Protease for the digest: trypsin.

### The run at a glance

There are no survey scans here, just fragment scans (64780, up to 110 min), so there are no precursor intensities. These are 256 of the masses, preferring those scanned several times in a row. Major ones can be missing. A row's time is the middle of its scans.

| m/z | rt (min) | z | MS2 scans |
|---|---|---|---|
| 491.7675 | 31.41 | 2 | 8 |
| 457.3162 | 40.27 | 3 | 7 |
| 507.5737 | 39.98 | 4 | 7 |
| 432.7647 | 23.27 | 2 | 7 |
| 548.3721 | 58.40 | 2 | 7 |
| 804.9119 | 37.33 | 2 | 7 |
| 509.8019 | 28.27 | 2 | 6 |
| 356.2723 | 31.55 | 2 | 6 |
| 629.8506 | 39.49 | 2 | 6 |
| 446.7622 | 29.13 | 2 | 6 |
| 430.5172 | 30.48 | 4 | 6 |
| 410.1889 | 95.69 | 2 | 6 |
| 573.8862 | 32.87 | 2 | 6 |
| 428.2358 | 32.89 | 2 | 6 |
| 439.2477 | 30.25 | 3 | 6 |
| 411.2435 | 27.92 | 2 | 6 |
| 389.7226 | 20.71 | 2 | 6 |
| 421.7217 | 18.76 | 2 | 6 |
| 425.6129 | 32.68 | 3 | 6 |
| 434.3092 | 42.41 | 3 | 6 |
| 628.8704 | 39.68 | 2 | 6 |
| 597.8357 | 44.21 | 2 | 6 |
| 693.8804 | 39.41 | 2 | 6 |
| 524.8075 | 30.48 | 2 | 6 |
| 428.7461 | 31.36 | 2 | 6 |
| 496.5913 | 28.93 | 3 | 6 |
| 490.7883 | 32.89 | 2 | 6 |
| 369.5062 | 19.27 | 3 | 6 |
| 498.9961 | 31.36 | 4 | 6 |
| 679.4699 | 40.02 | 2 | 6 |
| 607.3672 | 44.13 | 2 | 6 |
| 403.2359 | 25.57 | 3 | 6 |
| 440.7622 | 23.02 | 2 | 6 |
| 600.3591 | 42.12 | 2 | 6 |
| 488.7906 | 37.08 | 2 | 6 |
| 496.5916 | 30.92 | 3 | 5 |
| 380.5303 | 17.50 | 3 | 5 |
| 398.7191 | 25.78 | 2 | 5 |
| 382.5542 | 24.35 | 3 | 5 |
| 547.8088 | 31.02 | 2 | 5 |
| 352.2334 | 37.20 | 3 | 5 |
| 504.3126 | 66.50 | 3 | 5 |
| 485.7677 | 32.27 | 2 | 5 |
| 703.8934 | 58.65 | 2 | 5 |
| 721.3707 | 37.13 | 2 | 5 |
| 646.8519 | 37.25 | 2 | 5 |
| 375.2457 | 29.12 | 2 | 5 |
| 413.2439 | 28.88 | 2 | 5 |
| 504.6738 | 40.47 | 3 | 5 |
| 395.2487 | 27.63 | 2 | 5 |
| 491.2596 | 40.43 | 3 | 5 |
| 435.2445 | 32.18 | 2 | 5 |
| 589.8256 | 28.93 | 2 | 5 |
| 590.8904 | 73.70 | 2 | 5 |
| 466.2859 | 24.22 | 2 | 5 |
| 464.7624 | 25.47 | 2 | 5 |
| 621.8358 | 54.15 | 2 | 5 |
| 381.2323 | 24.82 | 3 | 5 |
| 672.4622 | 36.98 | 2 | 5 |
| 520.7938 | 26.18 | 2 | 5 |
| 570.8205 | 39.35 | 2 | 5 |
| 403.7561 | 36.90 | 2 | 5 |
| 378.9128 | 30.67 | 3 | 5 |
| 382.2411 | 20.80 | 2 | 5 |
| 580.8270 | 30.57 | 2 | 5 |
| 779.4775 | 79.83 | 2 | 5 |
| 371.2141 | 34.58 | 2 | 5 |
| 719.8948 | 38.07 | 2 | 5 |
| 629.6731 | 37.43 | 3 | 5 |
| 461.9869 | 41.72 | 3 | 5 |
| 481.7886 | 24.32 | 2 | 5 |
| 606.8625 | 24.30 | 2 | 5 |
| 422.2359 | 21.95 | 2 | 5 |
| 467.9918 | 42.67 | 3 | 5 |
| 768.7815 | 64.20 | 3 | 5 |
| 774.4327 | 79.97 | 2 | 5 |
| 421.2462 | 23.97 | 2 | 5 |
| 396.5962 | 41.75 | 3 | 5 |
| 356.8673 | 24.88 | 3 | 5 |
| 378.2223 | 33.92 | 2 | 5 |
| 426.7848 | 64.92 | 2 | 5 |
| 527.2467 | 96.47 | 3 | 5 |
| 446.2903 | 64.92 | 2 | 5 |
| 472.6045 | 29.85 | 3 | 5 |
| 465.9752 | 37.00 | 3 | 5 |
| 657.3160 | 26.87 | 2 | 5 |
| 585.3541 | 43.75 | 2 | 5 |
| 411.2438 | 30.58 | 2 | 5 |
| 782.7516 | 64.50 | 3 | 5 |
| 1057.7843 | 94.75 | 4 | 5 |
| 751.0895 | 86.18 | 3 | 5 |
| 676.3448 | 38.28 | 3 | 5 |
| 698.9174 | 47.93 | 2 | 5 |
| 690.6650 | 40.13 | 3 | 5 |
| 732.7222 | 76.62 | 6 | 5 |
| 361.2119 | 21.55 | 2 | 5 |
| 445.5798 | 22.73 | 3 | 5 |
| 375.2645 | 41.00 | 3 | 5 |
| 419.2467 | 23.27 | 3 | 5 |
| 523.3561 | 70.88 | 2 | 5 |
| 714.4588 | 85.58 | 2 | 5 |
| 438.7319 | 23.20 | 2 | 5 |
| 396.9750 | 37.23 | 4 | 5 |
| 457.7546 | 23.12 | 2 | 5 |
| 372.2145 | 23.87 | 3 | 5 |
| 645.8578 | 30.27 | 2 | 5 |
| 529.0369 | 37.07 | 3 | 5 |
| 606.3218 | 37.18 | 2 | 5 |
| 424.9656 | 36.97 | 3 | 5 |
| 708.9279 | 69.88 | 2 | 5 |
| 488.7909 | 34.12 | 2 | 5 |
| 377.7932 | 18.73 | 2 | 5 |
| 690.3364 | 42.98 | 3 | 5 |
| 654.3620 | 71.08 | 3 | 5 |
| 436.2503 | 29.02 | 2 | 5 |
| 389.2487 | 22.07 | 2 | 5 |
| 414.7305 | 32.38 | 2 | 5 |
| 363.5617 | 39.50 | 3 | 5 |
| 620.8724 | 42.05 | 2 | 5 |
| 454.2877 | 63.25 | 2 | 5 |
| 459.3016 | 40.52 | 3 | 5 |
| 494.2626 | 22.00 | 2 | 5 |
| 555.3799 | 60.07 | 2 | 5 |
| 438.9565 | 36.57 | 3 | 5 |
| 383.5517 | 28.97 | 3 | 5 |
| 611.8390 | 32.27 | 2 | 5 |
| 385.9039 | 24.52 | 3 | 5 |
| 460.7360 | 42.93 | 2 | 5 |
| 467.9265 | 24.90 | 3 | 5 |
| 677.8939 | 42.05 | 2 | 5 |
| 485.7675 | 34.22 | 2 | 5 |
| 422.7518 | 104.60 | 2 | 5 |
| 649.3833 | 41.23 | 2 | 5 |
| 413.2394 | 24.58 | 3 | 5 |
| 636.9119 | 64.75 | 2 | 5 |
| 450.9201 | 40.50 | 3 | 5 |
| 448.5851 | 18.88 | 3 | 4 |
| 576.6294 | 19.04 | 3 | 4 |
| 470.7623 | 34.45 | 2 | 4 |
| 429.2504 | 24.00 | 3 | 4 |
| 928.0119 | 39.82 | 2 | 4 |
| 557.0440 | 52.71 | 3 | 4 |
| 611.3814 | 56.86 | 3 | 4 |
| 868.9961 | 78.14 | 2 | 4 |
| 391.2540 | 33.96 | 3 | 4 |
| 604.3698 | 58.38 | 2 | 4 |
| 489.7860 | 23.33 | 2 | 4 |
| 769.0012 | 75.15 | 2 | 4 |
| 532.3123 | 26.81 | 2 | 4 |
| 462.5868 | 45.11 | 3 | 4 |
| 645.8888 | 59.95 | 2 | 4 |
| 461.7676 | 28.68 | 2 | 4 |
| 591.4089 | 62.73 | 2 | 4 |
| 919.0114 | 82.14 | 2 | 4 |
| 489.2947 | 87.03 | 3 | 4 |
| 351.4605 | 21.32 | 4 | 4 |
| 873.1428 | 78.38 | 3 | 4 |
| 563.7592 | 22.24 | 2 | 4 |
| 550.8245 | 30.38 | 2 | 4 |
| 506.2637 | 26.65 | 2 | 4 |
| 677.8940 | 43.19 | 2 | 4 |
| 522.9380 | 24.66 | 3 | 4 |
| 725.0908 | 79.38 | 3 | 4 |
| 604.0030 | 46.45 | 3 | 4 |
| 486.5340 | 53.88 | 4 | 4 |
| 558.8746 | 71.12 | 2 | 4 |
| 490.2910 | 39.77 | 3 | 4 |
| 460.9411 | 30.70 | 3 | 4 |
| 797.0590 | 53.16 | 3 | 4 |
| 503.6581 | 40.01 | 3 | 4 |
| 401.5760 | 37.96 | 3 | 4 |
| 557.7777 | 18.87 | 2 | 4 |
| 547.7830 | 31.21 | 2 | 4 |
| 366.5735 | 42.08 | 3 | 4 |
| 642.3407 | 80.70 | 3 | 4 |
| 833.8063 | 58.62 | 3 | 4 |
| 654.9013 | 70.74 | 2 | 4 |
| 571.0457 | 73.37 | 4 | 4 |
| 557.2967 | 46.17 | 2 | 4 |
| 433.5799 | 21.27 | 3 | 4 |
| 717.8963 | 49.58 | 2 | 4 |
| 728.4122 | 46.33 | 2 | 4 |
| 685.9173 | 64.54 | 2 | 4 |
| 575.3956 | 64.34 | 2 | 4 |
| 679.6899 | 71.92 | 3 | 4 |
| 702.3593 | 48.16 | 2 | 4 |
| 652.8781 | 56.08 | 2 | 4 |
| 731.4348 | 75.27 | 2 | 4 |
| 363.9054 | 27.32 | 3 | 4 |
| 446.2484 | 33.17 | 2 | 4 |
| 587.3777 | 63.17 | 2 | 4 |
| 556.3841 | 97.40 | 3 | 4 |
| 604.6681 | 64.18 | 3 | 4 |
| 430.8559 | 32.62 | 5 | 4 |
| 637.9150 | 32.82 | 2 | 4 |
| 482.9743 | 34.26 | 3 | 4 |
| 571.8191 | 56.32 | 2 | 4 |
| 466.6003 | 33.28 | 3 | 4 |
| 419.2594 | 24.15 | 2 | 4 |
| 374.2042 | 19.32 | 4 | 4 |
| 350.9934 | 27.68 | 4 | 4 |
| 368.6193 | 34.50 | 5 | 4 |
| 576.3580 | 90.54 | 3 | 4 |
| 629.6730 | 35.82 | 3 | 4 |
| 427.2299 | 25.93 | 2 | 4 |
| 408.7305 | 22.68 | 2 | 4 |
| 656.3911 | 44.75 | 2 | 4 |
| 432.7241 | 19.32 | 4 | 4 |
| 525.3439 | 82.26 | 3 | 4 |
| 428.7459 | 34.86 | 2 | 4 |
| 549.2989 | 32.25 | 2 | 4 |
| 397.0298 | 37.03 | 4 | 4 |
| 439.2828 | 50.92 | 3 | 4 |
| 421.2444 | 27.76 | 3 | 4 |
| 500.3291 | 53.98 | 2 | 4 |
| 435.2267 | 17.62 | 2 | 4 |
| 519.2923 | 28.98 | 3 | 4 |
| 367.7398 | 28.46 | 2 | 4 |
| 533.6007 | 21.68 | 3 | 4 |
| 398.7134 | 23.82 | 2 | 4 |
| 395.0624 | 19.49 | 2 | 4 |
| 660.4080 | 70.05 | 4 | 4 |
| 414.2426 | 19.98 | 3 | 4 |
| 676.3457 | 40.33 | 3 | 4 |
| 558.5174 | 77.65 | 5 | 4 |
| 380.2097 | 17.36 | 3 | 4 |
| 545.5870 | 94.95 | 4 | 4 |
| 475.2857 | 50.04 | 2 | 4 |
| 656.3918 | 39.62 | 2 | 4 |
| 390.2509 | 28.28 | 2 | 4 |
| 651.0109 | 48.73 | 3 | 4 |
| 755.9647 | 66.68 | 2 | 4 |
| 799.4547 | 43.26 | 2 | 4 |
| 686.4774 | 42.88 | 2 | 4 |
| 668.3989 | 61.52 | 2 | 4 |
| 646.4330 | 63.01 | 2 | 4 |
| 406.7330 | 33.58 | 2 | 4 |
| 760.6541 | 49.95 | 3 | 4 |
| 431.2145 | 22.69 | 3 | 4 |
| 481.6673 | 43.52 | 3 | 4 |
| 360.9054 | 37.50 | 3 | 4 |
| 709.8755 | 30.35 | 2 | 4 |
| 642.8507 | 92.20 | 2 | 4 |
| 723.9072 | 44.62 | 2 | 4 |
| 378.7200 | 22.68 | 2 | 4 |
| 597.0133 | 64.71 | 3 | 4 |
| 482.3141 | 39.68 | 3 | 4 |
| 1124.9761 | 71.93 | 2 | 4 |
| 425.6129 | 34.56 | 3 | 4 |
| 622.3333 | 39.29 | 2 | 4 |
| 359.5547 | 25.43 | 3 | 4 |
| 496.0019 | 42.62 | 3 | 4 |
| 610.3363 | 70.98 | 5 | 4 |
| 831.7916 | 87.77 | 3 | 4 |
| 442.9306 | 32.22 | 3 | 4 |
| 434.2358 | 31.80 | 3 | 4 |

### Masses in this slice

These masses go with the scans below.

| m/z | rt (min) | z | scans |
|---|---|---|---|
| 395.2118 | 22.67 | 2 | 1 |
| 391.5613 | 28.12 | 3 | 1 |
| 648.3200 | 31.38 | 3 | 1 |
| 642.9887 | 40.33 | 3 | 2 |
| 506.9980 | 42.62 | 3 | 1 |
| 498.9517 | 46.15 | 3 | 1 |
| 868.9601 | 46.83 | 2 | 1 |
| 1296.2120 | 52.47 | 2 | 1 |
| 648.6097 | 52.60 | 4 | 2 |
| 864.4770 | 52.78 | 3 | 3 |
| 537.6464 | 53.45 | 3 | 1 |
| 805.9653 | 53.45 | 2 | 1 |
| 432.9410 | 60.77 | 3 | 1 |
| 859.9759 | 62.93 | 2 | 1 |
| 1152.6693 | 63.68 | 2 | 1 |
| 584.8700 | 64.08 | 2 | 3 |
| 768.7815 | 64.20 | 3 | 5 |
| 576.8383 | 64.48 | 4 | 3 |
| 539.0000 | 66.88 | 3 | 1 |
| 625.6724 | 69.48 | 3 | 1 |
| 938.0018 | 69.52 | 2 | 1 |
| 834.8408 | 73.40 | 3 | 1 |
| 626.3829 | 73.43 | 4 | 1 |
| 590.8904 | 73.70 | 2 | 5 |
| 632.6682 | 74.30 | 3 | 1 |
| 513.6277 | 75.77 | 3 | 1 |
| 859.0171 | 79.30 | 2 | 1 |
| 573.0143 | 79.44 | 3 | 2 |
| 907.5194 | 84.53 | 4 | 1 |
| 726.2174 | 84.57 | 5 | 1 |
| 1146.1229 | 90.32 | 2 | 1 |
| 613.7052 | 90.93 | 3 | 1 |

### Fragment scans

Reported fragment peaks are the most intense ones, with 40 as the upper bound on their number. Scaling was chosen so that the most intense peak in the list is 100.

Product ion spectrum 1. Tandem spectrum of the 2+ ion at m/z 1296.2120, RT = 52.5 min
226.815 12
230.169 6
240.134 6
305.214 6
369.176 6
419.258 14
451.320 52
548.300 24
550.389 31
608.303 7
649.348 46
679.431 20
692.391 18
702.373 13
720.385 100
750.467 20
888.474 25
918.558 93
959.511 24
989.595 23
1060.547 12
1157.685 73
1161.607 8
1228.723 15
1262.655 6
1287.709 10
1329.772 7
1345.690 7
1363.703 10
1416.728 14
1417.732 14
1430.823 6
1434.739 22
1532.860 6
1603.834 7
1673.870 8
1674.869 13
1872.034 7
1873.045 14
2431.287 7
Candidates:
1) (+304.21)-NETAPAATTTTAPAAPAAEVK(+304.21), probability 0.99
Marked peaks: {"240.134": "internal APA", "305.214": "tag ion", "369.176": "internal PAAE", "419.258": "b1", "451.320": "y1", "548.300": "b2", "550.389": "y2", "649.348": "b3", "679.431": "y3", "692.391": "a4", "702.373": "b4-H2O", "720.385": "b4", "750.467": "y4", "888.474": "b6", "918.558": "y6", "959.511": "b7", "989.595": "y7", "1157.685": "y9", "1161.607": "b9", "1228.723": "y10", "1262.655": "b10", "1287.709": "parent-NH3++", "1329.772": "y11", "1345.690": "b11-H2O", "1363.703": "b11", "1416.728": "b12-H2O", "1417.732": "b12-H2O 13C", "1430.823": "y12", "1434.739": "b12", "1673.870": "b15", "1674.869": "b15 13C", "1872.034": "y17", "1873.045": "y17 13C"}

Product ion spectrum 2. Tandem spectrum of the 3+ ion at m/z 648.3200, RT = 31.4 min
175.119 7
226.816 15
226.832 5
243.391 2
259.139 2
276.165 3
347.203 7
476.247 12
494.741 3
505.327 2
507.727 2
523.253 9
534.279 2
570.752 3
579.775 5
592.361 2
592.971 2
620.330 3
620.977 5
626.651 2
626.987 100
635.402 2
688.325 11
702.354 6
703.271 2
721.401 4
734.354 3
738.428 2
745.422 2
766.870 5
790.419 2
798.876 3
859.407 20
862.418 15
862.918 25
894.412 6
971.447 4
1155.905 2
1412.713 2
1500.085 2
Candidates:
1) (+304.21)-SISESM(+15.99)GSRPDEATR, probability 0.99
Marked peaks: {"175.119": "y1", "259.139": "y2-NH3", "276.165": "y2", "347.203": "y3", "476.247": "y4", "494.741": "y9++", "505.327": "b2", "592.361": "b3", "626.987": "parent-CH4SO+++", "688.325": "y6", "721.401": "b4", "734.354": "b11++", "790.419": "b5-H2O", "798.876": "b12++", "971.447": "y9-NH3"}

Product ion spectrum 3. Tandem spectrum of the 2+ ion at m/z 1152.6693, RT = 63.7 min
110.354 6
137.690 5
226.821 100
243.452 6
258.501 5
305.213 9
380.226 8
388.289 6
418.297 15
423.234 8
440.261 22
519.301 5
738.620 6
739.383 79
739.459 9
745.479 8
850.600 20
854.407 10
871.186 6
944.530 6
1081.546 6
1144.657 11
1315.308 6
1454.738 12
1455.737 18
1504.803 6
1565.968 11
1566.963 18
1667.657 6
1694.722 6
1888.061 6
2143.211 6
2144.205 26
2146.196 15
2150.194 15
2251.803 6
Candidates:
1) (+304.21)-IK(+304.21)PYLLNN(+0.98)GQNPPAR, probability 0.90
Marked peaks: {"305.213": "tag ion", "418.297": "b1", "423.234": "y4-NH3", "440.261": "y4", "739.383": "y7", "850.600": "b2", "854.407": "y8", "1081.546": "y10", "1454.738": "y13", "1455.737": "y13 13C", "1565.968": "b8", "1566.963": "b8 13C"}

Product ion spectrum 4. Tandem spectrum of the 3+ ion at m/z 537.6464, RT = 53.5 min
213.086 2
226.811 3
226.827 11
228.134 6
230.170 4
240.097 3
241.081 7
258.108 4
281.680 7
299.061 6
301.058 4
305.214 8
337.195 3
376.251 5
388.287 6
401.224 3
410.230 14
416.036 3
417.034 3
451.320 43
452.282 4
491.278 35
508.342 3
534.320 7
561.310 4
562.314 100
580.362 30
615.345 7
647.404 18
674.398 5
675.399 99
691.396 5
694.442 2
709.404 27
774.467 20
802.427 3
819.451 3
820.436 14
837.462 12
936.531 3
Candidates:
1) (+304.21)-ADAIVQEEK(+304.21), probability 0.99
Marked peaks: {"228.134": "internal VQ", "240.097": "internal QE-H2O", "258.108": "internal QE", "281.680": "y2-H2O++", "305.214": "tag ion", "376.251": "b1", "410.230": "y4-H2O++", "451.320": "y1", "491.278": "b2", "534.320": "a3", "562.314": "b3", "580.362": "y2", "647.404": "a4", "675.399": "b4", "691.396": "y3-H2O", "709.404": "y3", "774.467": "b5", "819.451": "y4-H2O", "820.436": "y4-NH3", "837.462": "y4", "936.531": "y5"}

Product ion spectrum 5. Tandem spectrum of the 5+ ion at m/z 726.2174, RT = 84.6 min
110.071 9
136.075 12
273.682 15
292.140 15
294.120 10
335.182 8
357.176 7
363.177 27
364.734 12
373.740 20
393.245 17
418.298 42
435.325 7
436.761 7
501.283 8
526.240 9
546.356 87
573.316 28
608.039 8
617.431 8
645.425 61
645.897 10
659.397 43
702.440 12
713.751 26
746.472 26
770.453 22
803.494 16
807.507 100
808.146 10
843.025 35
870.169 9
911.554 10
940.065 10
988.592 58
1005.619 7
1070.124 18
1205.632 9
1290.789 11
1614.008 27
Candidates:
1) (+304.21)-IQVTGSEGELGIYPGHAPLLTAIK(+304.21)PGMIR, probability 0.99
Marked peaks: {"110.071": "Imm-H", "136.075": "Imm-Y", "292.140": "internal PGH", "357.176": "internal GELG", "363.177": "internal PGHA", "418.298": "b1", "546.356": "b2", "573.316": "y5", "608.039": "y14+++", "617.431": "a3", "645.425": "b3", "645.897": "y9++", "659.397": "y16+++", "702.440": "y10++", "713.751": "y17+++", "746.472": "b4", "770.453": "y19+++", "803.494": "b5", "807.507": "y12++", "808.146": "y20+++", "843.025": "y13++", "870.169": "y22+++", "911.554": "y14++", "940.065": "y15++", "988.592": "y16++", "1005.619": "y6", "1070.124": "y17++", "1205.632": "b9", "1290.789": "y9", "1614.008": "y12"}

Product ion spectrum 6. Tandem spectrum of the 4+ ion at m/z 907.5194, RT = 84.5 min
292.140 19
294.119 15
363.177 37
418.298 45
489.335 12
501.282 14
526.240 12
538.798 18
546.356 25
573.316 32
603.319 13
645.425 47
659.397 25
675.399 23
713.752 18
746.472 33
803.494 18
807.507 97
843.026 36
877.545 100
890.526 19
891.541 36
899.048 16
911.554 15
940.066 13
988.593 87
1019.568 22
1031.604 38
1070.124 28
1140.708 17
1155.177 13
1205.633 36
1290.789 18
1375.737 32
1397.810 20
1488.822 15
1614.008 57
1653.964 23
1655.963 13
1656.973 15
The same neutral mass as scan 5, at another charge and at about the same time. The peaks in common include that scan's y12++, y13++, y14++, y15++, y16++, y16+++, y17++ and y17+++.
Candidates:
1) (+304.21)-IQVTGSEGELGIYPGHAPLLTAIK(+304.21)PGMIR, probability 0.99
Marked peaks: {"292.140": "internal PGH", "363.177": "internal PGHA", "418.298": "b1", "546.356": "b2", "573.316": "y5", "645.425": "b3", "659.397": "y16+++", "713.752": "y17+++", "746.472": "b4", "803.494": "b5", "807.507": "y12++", "843.026": "y13++", "890.526": "b6", "911.554": "y14++", "940.066": "y15++", "988.593": "y16++", "1019.568": "b7", "1070.124": "y17++", "1155.177": "y19++", "1205.633": "b9", "1290.789": "y9", "1375.737": "b11", "1488.822": "b12", "1614.008": "y12"}

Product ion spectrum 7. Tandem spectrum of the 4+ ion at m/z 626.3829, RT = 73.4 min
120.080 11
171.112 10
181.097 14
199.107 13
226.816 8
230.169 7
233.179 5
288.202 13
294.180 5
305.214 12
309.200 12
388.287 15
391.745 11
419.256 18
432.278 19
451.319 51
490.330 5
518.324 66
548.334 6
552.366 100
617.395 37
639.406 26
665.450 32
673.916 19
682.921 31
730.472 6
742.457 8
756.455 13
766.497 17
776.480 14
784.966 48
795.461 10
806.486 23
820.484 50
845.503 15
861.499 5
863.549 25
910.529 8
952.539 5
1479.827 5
Candidates:
1) (+304.21)-NVVLDK(+304.21)SFGAPTITK(+304.21), probability 0.99
Marked peaks: {"120.080": "Imm-F", "171.112": "internal PT-CO", "181.097": "internal PT-H2O", "199.107": "internal PT", "305.214": "tag ion", "419.256": "b1", "432.278": "y5++", "451.319": "y1", "490.330": "a2", "518.324": "b2", "548.334": "internal DK(+304.21)", "552.366": "y2", "617.395": "b3", "639.406": "b6++", "665.450": "y3", "673.916": "b7-H2O++", "682.921": "b7++", "730.472": "b4", "756.455": "b8++", "766.497": "y4", "784.966": "b9++", "820.484": "b10++", "845.503": "b5", "863.549": "y5", "910.529": "b12-H2O++"}

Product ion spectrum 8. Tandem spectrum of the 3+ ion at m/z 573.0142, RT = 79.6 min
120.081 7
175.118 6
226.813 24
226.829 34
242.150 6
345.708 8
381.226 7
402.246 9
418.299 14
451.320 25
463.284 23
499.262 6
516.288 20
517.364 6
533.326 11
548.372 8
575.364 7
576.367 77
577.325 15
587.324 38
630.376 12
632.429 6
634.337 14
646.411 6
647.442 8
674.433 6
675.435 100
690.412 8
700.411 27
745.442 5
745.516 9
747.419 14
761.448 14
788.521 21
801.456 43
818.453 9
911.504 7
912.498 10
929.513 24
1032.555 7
Candidates:
1) (+304.21)-SALVIQTLANGAVR, probability 0.99
Marked peaks: {"175.118": "y1", "242.150": "internal IQ", "381.226": "y11+++", "402.246": "y4", "463.284": "b2", "499.262": "y5-NH3", "516.288": "y5", "548.372": "a3", "576.367": "b3", "587.324": "y6", "647.442": "a4", "675.435": "b4", "700.411": "y7", "788.521": "b5", "801.456": "y8", "911.504": "y9-H2O", "929.513": "y9"}

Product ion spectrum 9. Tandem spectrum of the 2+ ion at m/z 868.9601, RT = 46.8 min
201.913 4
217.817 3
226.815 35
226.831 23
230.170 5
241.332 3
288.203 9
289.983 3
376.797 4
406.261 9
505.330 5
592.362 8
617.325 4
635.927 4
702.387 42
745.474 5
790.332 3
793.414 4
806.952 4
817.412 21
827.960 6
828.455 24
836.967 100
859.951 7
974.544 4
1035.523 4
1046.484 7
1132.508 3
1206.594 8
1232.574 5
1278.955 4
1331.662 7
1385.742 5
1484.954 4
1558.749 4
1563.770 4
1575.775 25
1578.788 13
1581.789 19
Candidates:
1) (+304.21)-TVSVNDDGNIATAR, probability 0.90
Marked peaks: {"406.261": "b1", "505.330": "b2", "592.362": "b3", "702.387": "y7", "817.412": "y8", "859.951": "parent-H2O++", "1035.523": "b7", "1046.484": "y10", "1206.594": "b9", "1232.574": "y12", "1331.662": "y13"}

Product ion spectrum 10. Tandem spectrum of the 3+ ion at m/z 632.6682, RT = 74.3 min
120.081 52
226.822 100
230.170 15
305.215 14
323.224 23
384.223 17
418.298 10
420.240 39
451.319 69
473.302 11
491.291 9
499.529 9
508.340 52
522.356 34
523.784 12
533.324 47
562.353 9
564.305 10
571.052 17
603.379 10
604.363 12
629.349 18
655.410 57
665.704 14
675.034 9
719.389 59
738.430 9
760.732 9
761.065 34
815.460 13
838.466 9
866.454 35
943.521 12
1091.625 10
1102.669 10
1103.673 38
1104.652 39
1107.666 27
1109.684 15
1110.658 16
Candidates:
1) (+304.21)-DLADFYEDTAK(+304.21), probability 0.99
Marked peaks: {"120.081": "Imm-F", "305.215": "tag ion", "420.240": "b1", "451.319": "y1", "522.356": "y2", "533.324": "b2", "604.363": "b3", "719.389": "b4", "738.430": "y4", "838.466": "a5", "866.454": "b5"}

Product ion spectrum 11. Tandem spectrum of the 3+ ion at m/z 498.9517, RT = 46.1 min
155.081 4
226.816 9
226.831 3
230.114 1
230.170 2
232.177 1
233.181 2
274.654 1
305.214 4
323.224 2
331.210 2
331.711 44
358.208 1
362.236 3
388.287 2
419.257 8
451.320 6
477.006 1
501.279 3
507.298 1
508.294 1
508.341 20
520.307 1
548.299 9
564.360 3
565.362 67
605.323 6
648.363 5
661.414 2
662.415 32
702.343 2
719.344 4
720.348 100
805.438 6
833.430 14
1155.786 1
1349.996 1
Candidates:
1) (+304.21)-GGEGDLPGGK(+304.21), probability 0.99
Marked peaks: {"155.081": "internal PG", "305.214": "tag ion", "331.711": "y4++", "362.236": "b1", "419.257": "b2", "451.320": "y1", "508.341": "y2", "520.307": "a3", "548.299": "b3", "565.362": "y3", "605.323": "b4", "662.415": "y4", "702.343": "b5-H2O", "720.348": "b5", "805.438": "a6", "833.430": "b6"}

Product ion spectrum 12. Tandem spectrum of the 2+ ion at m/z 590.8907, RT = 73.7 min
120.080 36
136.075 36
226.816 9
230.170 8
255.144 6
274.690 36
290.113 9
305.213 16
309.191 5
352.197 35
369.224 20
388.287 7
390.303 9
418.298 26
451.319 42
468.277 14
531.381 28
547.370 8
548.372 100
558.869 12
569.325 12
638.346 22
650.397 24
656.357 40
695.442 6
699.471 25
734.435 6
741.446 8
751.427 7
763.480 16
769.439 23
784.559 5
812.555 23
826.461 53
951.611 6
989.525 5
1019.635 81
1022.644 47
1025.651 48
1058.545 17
Candidates:
1) (+304.21)-ILPALPPR, probability 0.98
Marked peaks: {"255.144": "y2-NH3", "305.213": "tag ion", "352.197": "y3-NH3", "369.224": "y3", "390.303": "a1", "418.298": "b1", "531.381": "b2", "650.397": "y6", "699.471": "b4", "763.480": "y7", "784.559": "a5", "812.555": "b5"}

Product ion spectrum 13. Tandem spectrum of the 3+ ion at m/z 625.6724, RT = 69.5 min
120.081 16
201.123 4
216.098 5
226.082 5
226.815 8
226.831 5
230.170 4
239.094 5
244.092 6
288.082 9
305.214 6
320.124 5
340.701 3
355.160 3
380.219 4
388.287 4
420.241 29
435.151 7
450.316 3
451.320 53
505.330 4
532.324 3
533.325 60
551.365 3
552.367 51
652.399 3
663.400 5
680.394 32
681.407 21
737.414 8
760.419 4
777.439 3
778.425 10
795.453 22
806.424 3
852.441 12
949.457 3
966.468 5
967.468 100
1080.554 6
Candidates:
1) (+304.21)-DIFGDDINETK(+304.21), probability 0.99
Marked peaks: {"120.081": "Imm-F", "216.098": "internal NE-CO", "226.082": "internal NE-H2O", "244.092": "internal NE", "288.082": "internal GDD", "305.214": "tag ion", "320.124": "internal FGD", "420.241": "b1", "435.151": "internal FGDD", "451.320": "y1", "505.330": "a2", "533.325": "b2", "552.367": "y2", "652.399": "a3", "663.400": "y3-H2O", "680.394": "b3", "681.407": "y3", "737.414": "b4", "777.439": "y4-H2O", "778.425": "y4-NH3", "795.453": "y4", "852.441": "b5", "949.457": "b6-H2O", "967.468": "b6", "1080.554": "b7"}

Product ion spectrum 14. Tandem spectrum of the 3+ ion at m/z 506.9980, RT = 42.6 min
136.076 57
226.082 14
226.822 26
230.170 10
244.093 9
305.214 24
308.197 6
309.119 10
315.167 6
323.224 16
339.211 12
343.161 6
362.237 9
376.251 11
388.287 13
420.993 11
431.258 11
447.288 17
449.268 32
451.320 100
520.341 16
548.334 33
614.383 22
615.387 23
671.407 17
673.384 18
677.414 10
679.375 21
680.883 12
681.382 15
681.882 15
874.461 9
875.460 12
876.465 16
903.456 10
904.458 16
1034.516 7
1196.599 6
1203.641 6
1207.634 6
Candidates: not identified

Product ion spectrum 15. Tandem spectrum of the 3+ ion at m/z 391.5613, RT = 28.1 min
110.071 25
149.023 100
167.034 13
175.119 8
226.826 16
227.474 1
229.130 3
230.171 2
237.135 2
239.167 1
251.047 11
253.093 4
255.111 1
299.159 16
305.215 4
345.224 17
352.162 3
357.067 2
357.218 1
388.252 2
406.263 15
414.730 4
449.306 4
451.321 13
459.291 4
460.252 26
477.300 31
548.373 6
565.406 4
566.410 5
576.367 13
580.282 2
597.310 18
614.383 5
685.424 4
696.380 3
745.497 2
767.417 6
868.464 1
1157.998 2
Candidates:
1) (+304.21)-TAVHDVAR, probability 0.99
Marked peaks: {"110.071": "Imm-H", "175.119": "y1", "229.130": "y2-NH3", "237.135": "internal VH", "253.093": "internal HD", "299.159": "y5++", "305.215": "tag ion", "345.224": "y3", "352.162": "internal VHD", "357.218": "b4++", "406.263": "b1", "414.730": "b5++", "449.306": "a2", "459.291": "b2-H2O", "460.252": "y4", "477.300": "b2", "548.373": "a3", "576.367": "b3", "580.282": "y5-NH3", "597.310": "y5", "696.380": "y6", "767.417": "y7"}

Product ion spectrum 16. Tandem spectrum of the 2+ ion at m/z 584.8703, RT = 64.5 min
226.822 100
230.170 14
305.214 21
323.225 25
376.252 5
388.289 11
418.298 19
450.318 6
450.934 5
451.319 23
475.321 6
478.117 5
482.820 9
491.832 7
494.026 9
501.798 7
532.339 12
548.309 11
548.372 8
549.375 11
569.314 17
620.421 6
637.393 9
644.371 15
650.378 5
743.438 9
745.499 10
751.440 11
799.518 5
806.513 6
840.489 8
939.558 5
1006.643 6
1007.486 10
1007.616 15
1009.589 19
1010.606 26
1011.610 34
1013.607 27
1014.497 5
Candidates: no confident match

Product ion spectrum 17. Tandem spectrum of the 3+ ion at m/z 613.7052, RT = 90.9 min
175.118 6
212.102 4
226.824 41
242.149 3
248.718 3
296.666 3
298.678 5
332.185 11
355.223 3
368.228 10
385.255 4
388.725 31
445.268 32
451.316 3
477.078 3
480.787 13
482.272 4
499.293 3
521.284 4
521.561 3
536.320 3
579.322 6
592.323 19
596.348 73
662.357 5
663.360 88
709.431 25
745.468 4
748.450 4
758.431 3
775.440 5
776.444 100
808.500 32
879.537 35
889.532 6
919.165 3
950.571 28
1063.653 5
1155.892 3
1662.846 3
Candidates:
1) (+304.21)-SEAALLAAVLPNPLR, probability 0.99
Marked peaks: {"175.118": "y1", "212.102": "internal PN", "242.149": "internal AAV", "298.678": "y5++", "355.223": "y6++", "368.228": "y3-NH3", "385.255": "y3", "482.272": "y4-NH3", "499.293": "y4", "521.284": "b2", "579.322": "y5-NH3", "592.323": "b3", "596.348": "y5", "663.360": "b4", "709.431": "y6", "748.450": "a5", "758.431": "b5-H2O", "776.444": "b5", "808.500": "y7", "879.537": "y8", "889.532": "b6", "950.571": "y9", "1063.653": "y10"}

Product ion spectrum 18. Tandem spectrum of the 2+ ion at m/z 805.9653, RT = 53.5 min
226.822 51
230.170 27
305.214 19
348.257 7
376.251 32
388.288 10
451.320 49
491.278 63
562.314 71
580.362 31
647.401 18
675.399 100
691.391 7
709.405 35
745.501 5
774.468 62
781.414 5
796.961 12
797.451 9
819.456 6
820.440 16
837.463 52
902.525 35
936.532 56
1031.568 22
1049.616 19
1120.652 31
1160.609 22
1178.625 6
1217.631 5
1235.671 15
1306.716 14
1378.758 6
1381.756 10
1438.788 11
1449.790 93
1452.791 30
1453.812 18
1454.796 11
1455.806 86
Same neutral mass as scan 4, in a different charge state and at about the same time. The peaks in common include that scan's b3, b4, b5, y1, y2, y3, y4 and y5.
Candidates:
1) (+304.21)-ADAIVQEEK(+304.21), probability 0.99
Marked peaks: {"305.214": "tag ion", "348.257": "a1", "376.251": "b1", "451.320": "y1", "491.278": "b2", "562.314": "b3", "580.362": "y2", "647.401": "a4", "675.399": "b4", "691.391": "y3-H2O", "709.405": "y3", "774.468": "b5", "796.961": "parent-H2O++", "797.451": "parent-NH3++", "819.456": "y4-H2O", "820.440": "y4-NH3", "837.463": "y4", "902.525": "b6", "936.532": "y5", "1031.568": "b7", "1049.616": "y6", "1120.652": "y7", "1160.609": "b8", "1235.671": "y8"}

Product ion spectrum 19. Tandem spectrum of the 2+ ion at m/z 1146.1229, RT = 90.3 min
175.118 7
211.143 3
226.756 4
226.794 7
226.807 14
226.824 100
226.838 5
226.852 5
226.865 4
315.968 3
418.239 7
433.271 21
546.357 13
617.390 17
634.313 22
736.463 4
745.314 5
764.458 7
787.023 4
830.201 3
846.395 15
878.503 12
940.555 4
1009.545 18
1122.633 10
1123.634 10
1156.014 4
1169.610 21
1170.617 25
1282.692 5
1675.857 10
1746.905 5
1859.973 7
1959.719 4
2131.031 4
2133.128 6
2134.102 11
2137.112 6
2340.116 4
Candidates:
1) (+304.21)-QLAFNMLPLLPDSEGSVR, probability 0.99
Marked peaks: {"175.118": "y1", "418.239": "y4", "433.271": "b1", "546.357": "b2", "617.390": "b3", "634.313": "y6", "736.463": "a4", "764.458": "b4", "846.395": "y8", "878.503": "b5", "1009.545": "b6", "1122.633": "b7", "1123.634": "b7 13C", "1169.610": "y11", "1170.617": "y11 13C", "1282.692": "y12"}

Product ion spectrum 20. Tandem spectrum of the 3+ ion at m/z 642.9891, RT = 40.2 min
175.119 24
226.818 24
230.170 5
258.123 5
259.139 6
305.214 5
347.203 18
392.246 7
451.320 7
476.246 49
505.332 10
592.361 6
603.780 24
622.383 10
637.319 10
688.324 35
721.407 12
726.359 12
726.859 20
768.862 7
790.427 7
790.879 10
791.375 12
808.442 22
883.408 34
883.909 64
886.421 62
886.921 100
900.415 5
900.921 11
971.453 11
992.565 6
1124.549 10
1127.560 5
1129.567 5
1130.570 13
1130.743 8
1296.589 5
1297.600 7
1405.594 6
Against scan 2, this peptide measures about 15.99 Da lighter. Shared peaks include scan 2's b2, b3, b4, y1, y3, y4 and y6. Shifted by that mass, divided by the ion's charge: that scan's b11++ to 726.359, b12++ to 790.879.
Candidates:
1) (+304.21)-SISESMGSRPDEATR, probability 0.99
Marked peaks: {"175.119": "y1", "259.139": "y2-NH3", "305.214": "tag ion", "347.203": "y3", "392.246": "b1", "476.246": "y4", "505.332": "b2", "592.361": "b3", "603.780": "y11++", "637.319": "parent-NH3+++", "688.324": "y6", "721.407": "b4", "726.359": "b11++", "726.859": "b11++ 13C", "790.427": "b5-H2O", "790.879": "b12++", "791.375": "b12++ 13C", "808.442": "b5", "971.453": "y9-NH3", "1405.594": "y13-NH3"}

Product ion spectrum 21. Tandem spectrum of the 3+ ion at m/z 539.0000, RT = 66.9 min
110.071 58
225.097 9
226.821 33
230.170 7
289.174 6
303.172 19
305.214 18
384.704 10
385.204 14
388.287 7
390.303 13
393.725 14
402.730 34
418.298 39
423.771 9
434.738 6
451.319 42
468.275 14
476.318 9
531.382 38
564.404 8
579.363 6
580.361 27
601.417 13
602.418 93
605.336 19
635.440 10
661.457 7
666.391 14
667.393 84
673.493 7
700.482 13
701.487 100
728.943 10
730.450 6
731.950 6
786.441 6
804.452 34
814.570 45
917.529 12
Candidates:
1) (+304.21)-YHYVIALK(+304.21), probability 0.70
2) none of these, probability 0.30
Marked peaks: {"110.071": "Imm-H", "303.172": "b2++", "305.214": "tag ion", "384.704": "b3++", "451.319": "y1", "468.275": "b1", "564.404": "y2", "605.336": "b2", "635.440": "y3"}

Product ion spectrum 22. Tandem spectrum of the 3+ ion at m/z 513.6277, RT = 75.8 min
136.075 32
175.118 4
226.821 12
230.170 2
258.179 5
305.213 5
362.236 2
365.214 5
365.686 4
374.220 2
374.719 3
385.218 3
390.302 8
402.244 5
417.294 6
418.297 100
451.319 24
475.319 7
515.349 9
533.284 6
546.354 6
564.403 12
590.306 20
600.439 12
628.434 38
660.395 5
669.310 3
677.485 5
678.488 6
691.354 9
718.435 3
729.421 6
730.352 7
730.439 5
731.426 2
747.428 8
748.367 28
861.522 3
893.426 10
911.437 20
Candidates:
1) (+304.21)-LPIYGTGMNIR, probability 0.99
Marked peaks: {"136.075": "Imm-Y", "175.118": "y1", "305.213": "tag ion", "365.686": "y7-H2O++", "385.218": "y3-NH3", "390.302": "a1", "402.244": "y3", "418.297": "b1", "515.349": "b2", "533.284": "y4", "590.306": "y5", "600.439": "a3", "628.434": "b3", "691.354": "y6", "748.367": "y7", "893.426": "y8-H2O", "911.437": "y8"}
Probable second peptide in the scan: (+304.21)-GIANSILIK(+304.21) (3+), giving y1 451.319, b2 475.319, b3 546.354, y2 564.403, b4 660.395, y3 677.485, b5 747.428

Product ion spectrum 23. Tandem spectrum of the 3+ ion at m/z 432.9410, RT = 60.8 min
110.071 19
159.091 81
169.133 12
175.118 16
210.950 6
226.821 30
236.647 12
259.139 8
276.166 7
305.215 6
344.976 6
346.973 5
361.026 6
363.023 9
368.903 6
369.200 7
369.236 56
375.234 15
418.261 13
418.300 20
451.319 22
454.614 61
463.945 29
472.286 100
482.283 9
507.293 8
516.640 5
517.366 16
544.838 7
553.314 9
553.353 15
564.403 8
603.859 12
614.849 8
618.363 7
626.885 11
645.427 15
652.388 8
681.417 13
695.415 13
Candidates:
1) (+304.21)-LVQVALGHR, probability 0.99
Marked peaks: {"110.071": "Imm-H", "175.118": "y1", "305.215": "tag ion", "369.200": "y3", "418.300": "b1", "482.283": "y4", "517.366": "b2", "553.314": "y5", "645.427": "b3", "652.388": "y6"}

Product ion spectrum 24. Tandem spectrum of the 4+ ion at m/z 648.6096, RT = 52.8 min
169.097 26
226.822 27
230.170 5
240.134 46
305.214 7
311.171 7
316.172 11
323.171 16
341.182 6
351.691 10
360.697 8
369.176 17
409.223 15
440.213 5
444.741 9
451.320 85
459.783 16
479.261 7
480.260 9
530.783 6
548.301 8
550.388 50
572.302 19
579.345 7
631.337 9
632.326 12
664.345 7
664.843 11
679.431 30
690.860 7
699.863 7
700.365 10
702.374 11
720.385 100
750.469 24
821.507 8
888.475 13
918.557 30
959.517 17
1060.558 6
Same neutral mass as scan 1, in a different charge state and at about the same time. Shared peaks include scan 1's b4, b6, b7, y1, y2, y3, y4 and y6.
Candidates:
1) (+304.21)-NETAPAATTTTAPAAPAAEVK(+304.21), probability 0.99
Marked peaks: {"169.097": "internal AP", "240.134": "internal APA", "305.214": "tag ion", "311.171": "internal APAA", "341.182": "internal TAPA", "369.176": "internal PAAE", "451.320": "y1", "459.783": "y6++", "479.261": "internal PAAPAA", "548.301": "b2", "550.388": "y2", "579.345": "y9++", "631.337": "b3-H2O", "632.326": "b3-NH3", "679.431": "y3", "702.374": "b4-H2O", "720.385": "b4", "750.469": "y4", "821.507": "y5", "888.475": "b6", "918.557": "y6", "959.517": "b7", "1060.558": "b8"}

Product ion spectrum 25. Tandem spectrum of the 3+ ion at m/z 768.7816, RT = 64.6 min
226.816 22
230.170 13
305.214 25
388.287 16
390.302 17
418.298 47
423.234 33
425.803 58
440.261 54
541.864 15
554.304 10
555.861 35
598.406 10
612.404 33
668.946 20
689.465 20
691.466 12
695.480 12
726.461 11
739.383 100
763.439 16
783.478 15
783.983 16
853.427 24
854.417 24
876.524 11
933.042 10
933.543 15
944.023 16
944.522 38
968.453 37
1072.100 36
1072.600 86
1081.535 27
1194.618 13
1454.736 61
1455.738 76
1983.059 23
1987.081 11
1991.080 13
The same neutral mass as scan 3, at another charge. A modification may sit on another residue here, which would move the fragments between the two sites. The peaks in common include that scan's b1, y4, y7, y10 and y13.
Candidates:
1) (+304.21)-IK(+304.21)PYLLN(+0.98)NGQNPPAR, probability 0.55
2) (+304.21)-IK(+304.21)PYLLNN(+0.98)GQNPPAR, probability 0.45
Marked peaks for the first candidate: {"305.214": "tag ion", "390.302": "a1", "418.298": "b1", "423.234": "y4-NH3", "425.803": "b2++", "440.261": "y4", "554.304": "y5", "555.861": "b4++", "612.404": "b5++", "668.946": "b6++", "726.461": "b7++", "739.383": "y7", "783.478": "b8++", "783.983": "b8++ 13C", "853.427": "y8", "933.042": "b11++", "933.543": "b11++ 13C", "944.023": "y14++", "968.453": "y9", "1081.535": "y10", "1194.618": "y11", "1454.736": "y13", "1455.738": "y13 13C"}

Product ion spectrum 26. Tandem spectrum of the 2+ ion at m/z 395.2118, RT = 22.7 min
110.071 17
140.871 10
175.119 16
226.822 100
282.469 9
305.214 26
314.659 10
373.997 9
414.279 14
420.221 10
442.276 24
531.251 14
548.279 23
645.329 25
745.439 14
Candidates: no peptide assigned

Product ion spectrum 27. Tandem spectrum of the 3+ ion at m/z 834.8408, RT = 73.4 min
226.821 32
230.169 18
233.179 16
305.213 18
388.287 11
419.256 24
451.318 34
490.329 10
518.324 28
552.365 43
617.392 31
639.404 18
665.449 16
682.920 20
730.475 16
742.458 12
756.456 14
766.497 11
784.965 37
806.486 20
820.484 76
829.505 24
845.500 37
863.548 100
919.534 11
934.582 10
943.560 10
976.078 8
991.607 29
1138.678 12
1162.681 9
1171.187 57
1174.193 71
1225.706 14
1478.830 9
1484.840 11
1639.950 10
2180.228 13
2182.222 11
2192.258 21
The same neutral mass as scan 7, in a different charge state and at about the same time. Recurring here: scan 7's b8++, b9++, b10++, y1, y2, y3, y4 and y5.
Candidates:
1) (+304.21)-NVVLDK(+304.21)SFGAPTITK(+304.21), probability 0.99
Marked peaks: {"305.213": "tag ion", "419.256": "b1", "451.318": "y1", "490.329": "a2", "518.324": "b2", "552.365": "y2", "617.392": "b3", "639.404": "b6++", "665.449": "y3", "682.920": "b7++", "730.475": "b4", "756.456": "b8++", "766.497": "y4", "784.965": "b9++", "820.484": "b10++", "829.505": "y10++", "845.500": "b5", "863.548": "y5", "919.534": "b12++", "934.582": "y6", "943.560": "y12++", "976.078": "b13++", "991.607": "y7", "1138.678": "y8", "1225.706": "y9", "1639.950": "b10"}

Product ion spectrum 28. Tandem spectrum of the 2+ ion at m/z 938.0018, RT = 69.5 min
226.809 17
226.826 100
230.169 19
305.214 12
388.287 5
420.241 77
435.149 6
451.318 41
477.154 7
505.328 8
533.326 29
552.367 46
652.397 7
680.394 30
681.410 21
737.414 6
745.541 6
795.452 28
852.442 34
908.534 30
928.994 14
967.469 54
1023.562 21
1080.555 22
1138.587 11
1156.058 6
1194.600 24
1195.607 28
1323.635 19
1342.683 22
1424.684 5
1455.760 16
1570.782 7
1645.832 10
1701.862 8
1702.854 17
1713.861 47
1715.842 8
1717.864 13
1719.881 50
Same neutral mass as scan 13, at another charge and at about the same time. The peaks in common include scan 13's b4, b5, b6, b7, y1, y2, y3 and y4.
Candidates:
1) (+304.21)-DIFGDDINETK(+304.21), probability 0.99
Marked peaks: {"305.214": "tag ion", "420.241": "b1", "435.149": "internal FGDD", "451.318": "y1", "505.328": "a2", "533.326": "b2", "552.367": "y2", "652.397": "a3", "680.394": "b3", "681.410": "y3", "737.414": "b4", "795.452": "y4", "852.442": "b5", "908.534": "y5", "928.994": "parent-H2O++", "967.469": "b6", "1023.562": "y6", "1080.555": "b7", "1138.587": "y7", "1194.600": "b8", "1195.607": "y8", "1323.635": "b9", "1342.683": "y9", "1424.684": "b10", "1455.760": "y10"}

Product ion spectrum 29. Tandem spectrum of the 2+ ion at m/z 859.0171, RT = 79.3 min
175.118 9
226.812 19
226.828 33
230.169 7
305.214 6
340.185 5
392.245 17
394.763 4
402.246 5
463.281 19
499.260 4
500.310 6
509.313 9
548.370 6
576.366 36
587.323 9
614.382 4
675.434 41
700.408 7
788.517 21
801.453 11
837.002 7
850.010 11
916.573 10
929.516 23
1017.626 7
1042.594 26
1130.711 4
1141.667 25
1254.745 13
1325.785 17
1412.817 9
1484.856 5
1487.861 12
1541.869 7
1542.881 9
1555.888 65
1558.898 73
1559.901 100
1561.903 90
The same neutral mass as scan 8, in a different charge state and at about the same time. Recurring here: scan 8's b4, b5, y1, y4, y6, y7, y8 and y9.
Candidates:
1) (+304.21)-SALVIQTLANGAVR, probability 0.99
Marked peaks: {"175.118": "y1", "305.214": "tag ion", "392.245": "b1", "402.246": "y4", "463.281": "b2", "499.260": "y5-NH3", "548.370": "a3", "576.366": "b3", "587.323": "y6", "675.434": "b4", "700.408": "y7", "788.517": "b5", "801.453": "y8", "850.010": "parent-H2O++", "916.573": "b6", "929.516": "y9", "1017.626": "b7", "1042.594": "y10", "1130.711": "b8", "1141.667": "y11", "1254.745": "y12", "1325.785": "y13"}

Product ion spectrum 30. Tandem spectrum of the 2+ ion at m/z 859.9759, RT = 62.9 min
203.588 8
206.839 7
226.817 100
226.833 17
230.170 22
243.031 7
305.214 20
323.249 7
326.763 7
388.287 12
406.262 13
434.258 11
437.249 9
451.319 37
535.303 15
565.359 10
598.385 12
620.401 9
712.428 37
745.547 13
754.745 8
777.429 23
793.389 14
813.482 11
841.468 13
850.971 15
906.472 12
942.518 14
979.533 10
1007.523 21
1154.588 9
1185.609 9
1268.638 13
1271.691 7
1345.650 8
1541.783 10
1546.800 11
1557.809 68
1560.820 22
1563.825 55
Candidates:
1) (+304.21)-TELETEFNK(+304.21), probability 0.99
Marked peaks: {"305.214": "tag ion", "406.262": "b1", "451.319": "y1", "535.303": "b2", "565.359": "y2", "712.428": "y3", "777.429": "b4", "841.468": "y4", "850.971": "parent-H2O++", "942.518": "y5", "1007.523": "b6", "1154.588": "b7", "1268.638": "b8"}

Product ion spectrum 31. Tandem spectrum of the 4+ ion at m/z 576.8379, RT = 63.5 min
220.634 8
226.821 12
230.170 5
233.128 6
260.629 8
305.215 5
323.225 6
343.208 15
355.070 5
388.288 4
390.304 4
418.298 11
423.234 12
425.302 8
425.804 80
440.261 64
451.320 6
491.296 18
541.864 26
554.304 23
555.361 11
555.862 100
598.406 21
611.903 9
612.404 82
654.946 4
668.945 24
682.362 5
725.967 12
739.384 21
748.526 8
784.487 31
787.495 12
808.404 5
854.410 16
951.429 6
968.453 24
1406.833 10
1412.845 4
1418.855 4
The same neutral mass as scan 3, in a different charge state and at about the same time. Shared peaks include scan 3's b1, y4, y7 and y8.
Candidates:
1) (+304.21)-IK(+304.21)PYLLNN(+0.98)GQNPPAR, probability 0.99
Marked peaks: {"220.634": "y4++", "305.215": "tag ion", "343.208": "y3", "390.304": "a1", "418.298": "b1", "423.234": "y4-NH3", "425.804": "b2++", "440.261": "y4", "554.304": "y5", "555.862": "b4++", "612.404": "b5++", "668.945": "b6++", "682.362": "y6", "725.967": "b7++", "739.384": "y7", "854.410": "y8", "951.429": "y9-NH3", "968.453": "y9"}

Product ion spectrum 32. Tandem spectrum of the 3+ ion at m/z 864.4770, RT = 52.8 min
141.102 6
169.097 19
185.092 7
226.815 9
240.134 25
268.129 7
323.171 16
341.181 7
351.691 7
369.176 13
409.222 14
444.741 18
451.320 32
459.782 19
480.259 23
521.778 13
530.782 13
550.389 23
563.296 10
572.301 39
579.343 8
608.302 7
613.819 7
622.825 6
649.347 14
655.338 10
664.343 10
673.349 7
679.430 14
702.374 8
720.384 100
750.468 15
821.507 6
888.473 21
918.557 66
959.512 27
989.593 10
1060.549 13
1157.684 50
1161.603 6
The same neutral mass as scan 24, at another charge and at about the same time. Recurring here: that scan's y1, y2, y3, y4, y5, y6, y6++ and y9++.
Candidates:
1) (+304.21)-NETAPAATTTTAPAAPAAEVK(+304.21), probability 0.99
Marked peaks: {"141.102": "internal AP-CO", "169.097": "internal AP", "240.134": "internal APA", "341.181": "internal TAPA", "369.176": "internal PAAE", "451.320": "y1", "459.782": "y6++", "550.389": "y2", "579.343": "y9++", "649.347": "b3", "679.430": "y3", "702.374": "b4-H2O", "720.384": "b4", "750.468": "y4", "821.507": "y5", "888.473": "b6", "918.557": "y6", "959.512": "b7", "989.593": "y7", "1060.549": "b8", "1157.684": "y9", "1161.603": "b9"}

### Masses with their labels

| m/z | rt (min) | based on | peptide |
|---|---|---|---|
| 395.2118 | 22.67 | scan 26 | not assigned |
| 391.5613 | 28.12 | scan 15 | (+304.21)-TAVHDVAR |
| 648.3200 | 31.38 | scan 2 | (+304.21)-SISESM(+15.99)GSRPDEATR |
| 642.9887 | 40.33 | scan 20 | (+304.21)-SISESMGSRPDEATR |
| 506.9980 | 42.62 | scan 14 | not assigned |
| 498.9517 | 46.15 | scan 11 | (+304.21)-GGEGDLPGGK(+304.21) |
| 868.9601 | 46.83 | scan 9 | (+304.21)-TVSVNDDGNIATAR |
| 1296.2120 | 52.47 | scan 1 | (+304.21)-NETAPAATTTTAPAAPAAEVK(+304.21) |
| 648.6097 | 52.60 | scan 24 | (+304.21)-NETAPAATTTTAPAAPAAEVK(+304.21) |
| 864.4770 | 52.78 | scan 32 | (+304.21)-NETAPAATTTTAPAAPAAEVK(+304.21) |
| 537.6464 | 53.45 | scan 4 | (+304.21)-ADAIVQEEK(+304.21) |
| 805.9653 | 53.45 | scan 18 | (+304.21)-ADAIVQEEK(+304.21) |
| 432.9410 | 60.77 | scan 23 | (+304.21)-LVQVALGHR |
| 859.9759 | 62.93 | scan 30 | (+304.21)-TELETEFNK(+304.21) |
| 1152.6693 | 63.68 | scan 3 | (+304.21)-IK(+304.21)PYLLNN(+0.98)GQNPPAR |
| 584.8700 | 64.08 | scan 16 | not assigned |
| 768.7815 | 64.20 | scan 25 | (+304.21)-IK(+304.21)PYLLN(+0.98)NGQNPPAR (site uncertain) |
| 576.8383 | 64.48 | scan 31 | (+304.21)-IK(+304.21)PYLLNN(+0.98)GQNPPAR |
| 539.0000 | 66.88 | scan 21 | (+304.21)-YHYVIALK(+304.21) (uncertain) |
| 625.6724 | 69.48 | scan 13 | (+304.21)-DIFGDDINETK(+304.21) |
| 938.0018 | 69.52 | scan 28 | (+304.21)-DIFGDDINETK(+304.21) |
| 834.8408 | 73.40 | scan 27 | (+304.21)-NVVLDK(+304.21)SFGAPTITK(+304.21) |
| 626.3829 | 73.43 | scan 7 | (+304.21)-NVVLDK(+304.21)SFGAPTITK(+304.21) |
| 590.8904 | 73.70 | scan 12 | (+304.21)-ILPALPPR |
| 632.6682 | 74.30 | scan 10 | (+304.21)-DLADFYEDTAK(+304.21) |
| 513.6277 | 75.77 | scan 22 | (+304.21)-LPIYGTGMNIR |
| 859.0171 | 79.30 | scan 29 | (+304.21)-SALVIQTLANGAVR |
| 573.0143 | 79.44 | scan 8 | (+304.21)-SALVIQTLANGAVR |
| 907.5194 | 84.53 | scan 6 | (+304.21)-IQVTGSEGELGIYPGHAPLLTAIK(+304.21)PGMIR |
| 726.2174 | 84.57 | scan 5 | (+304.21)-IQVTGSEGELGIYPGHAPLLTAIK(+304.21)PGMIR |
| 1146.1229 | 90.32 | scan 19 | (+304.21)-QLAFNMLPLLPDSEGSVR |
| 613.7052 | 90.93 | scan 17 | (+304.21)-SEAALLAAVLPNPLR |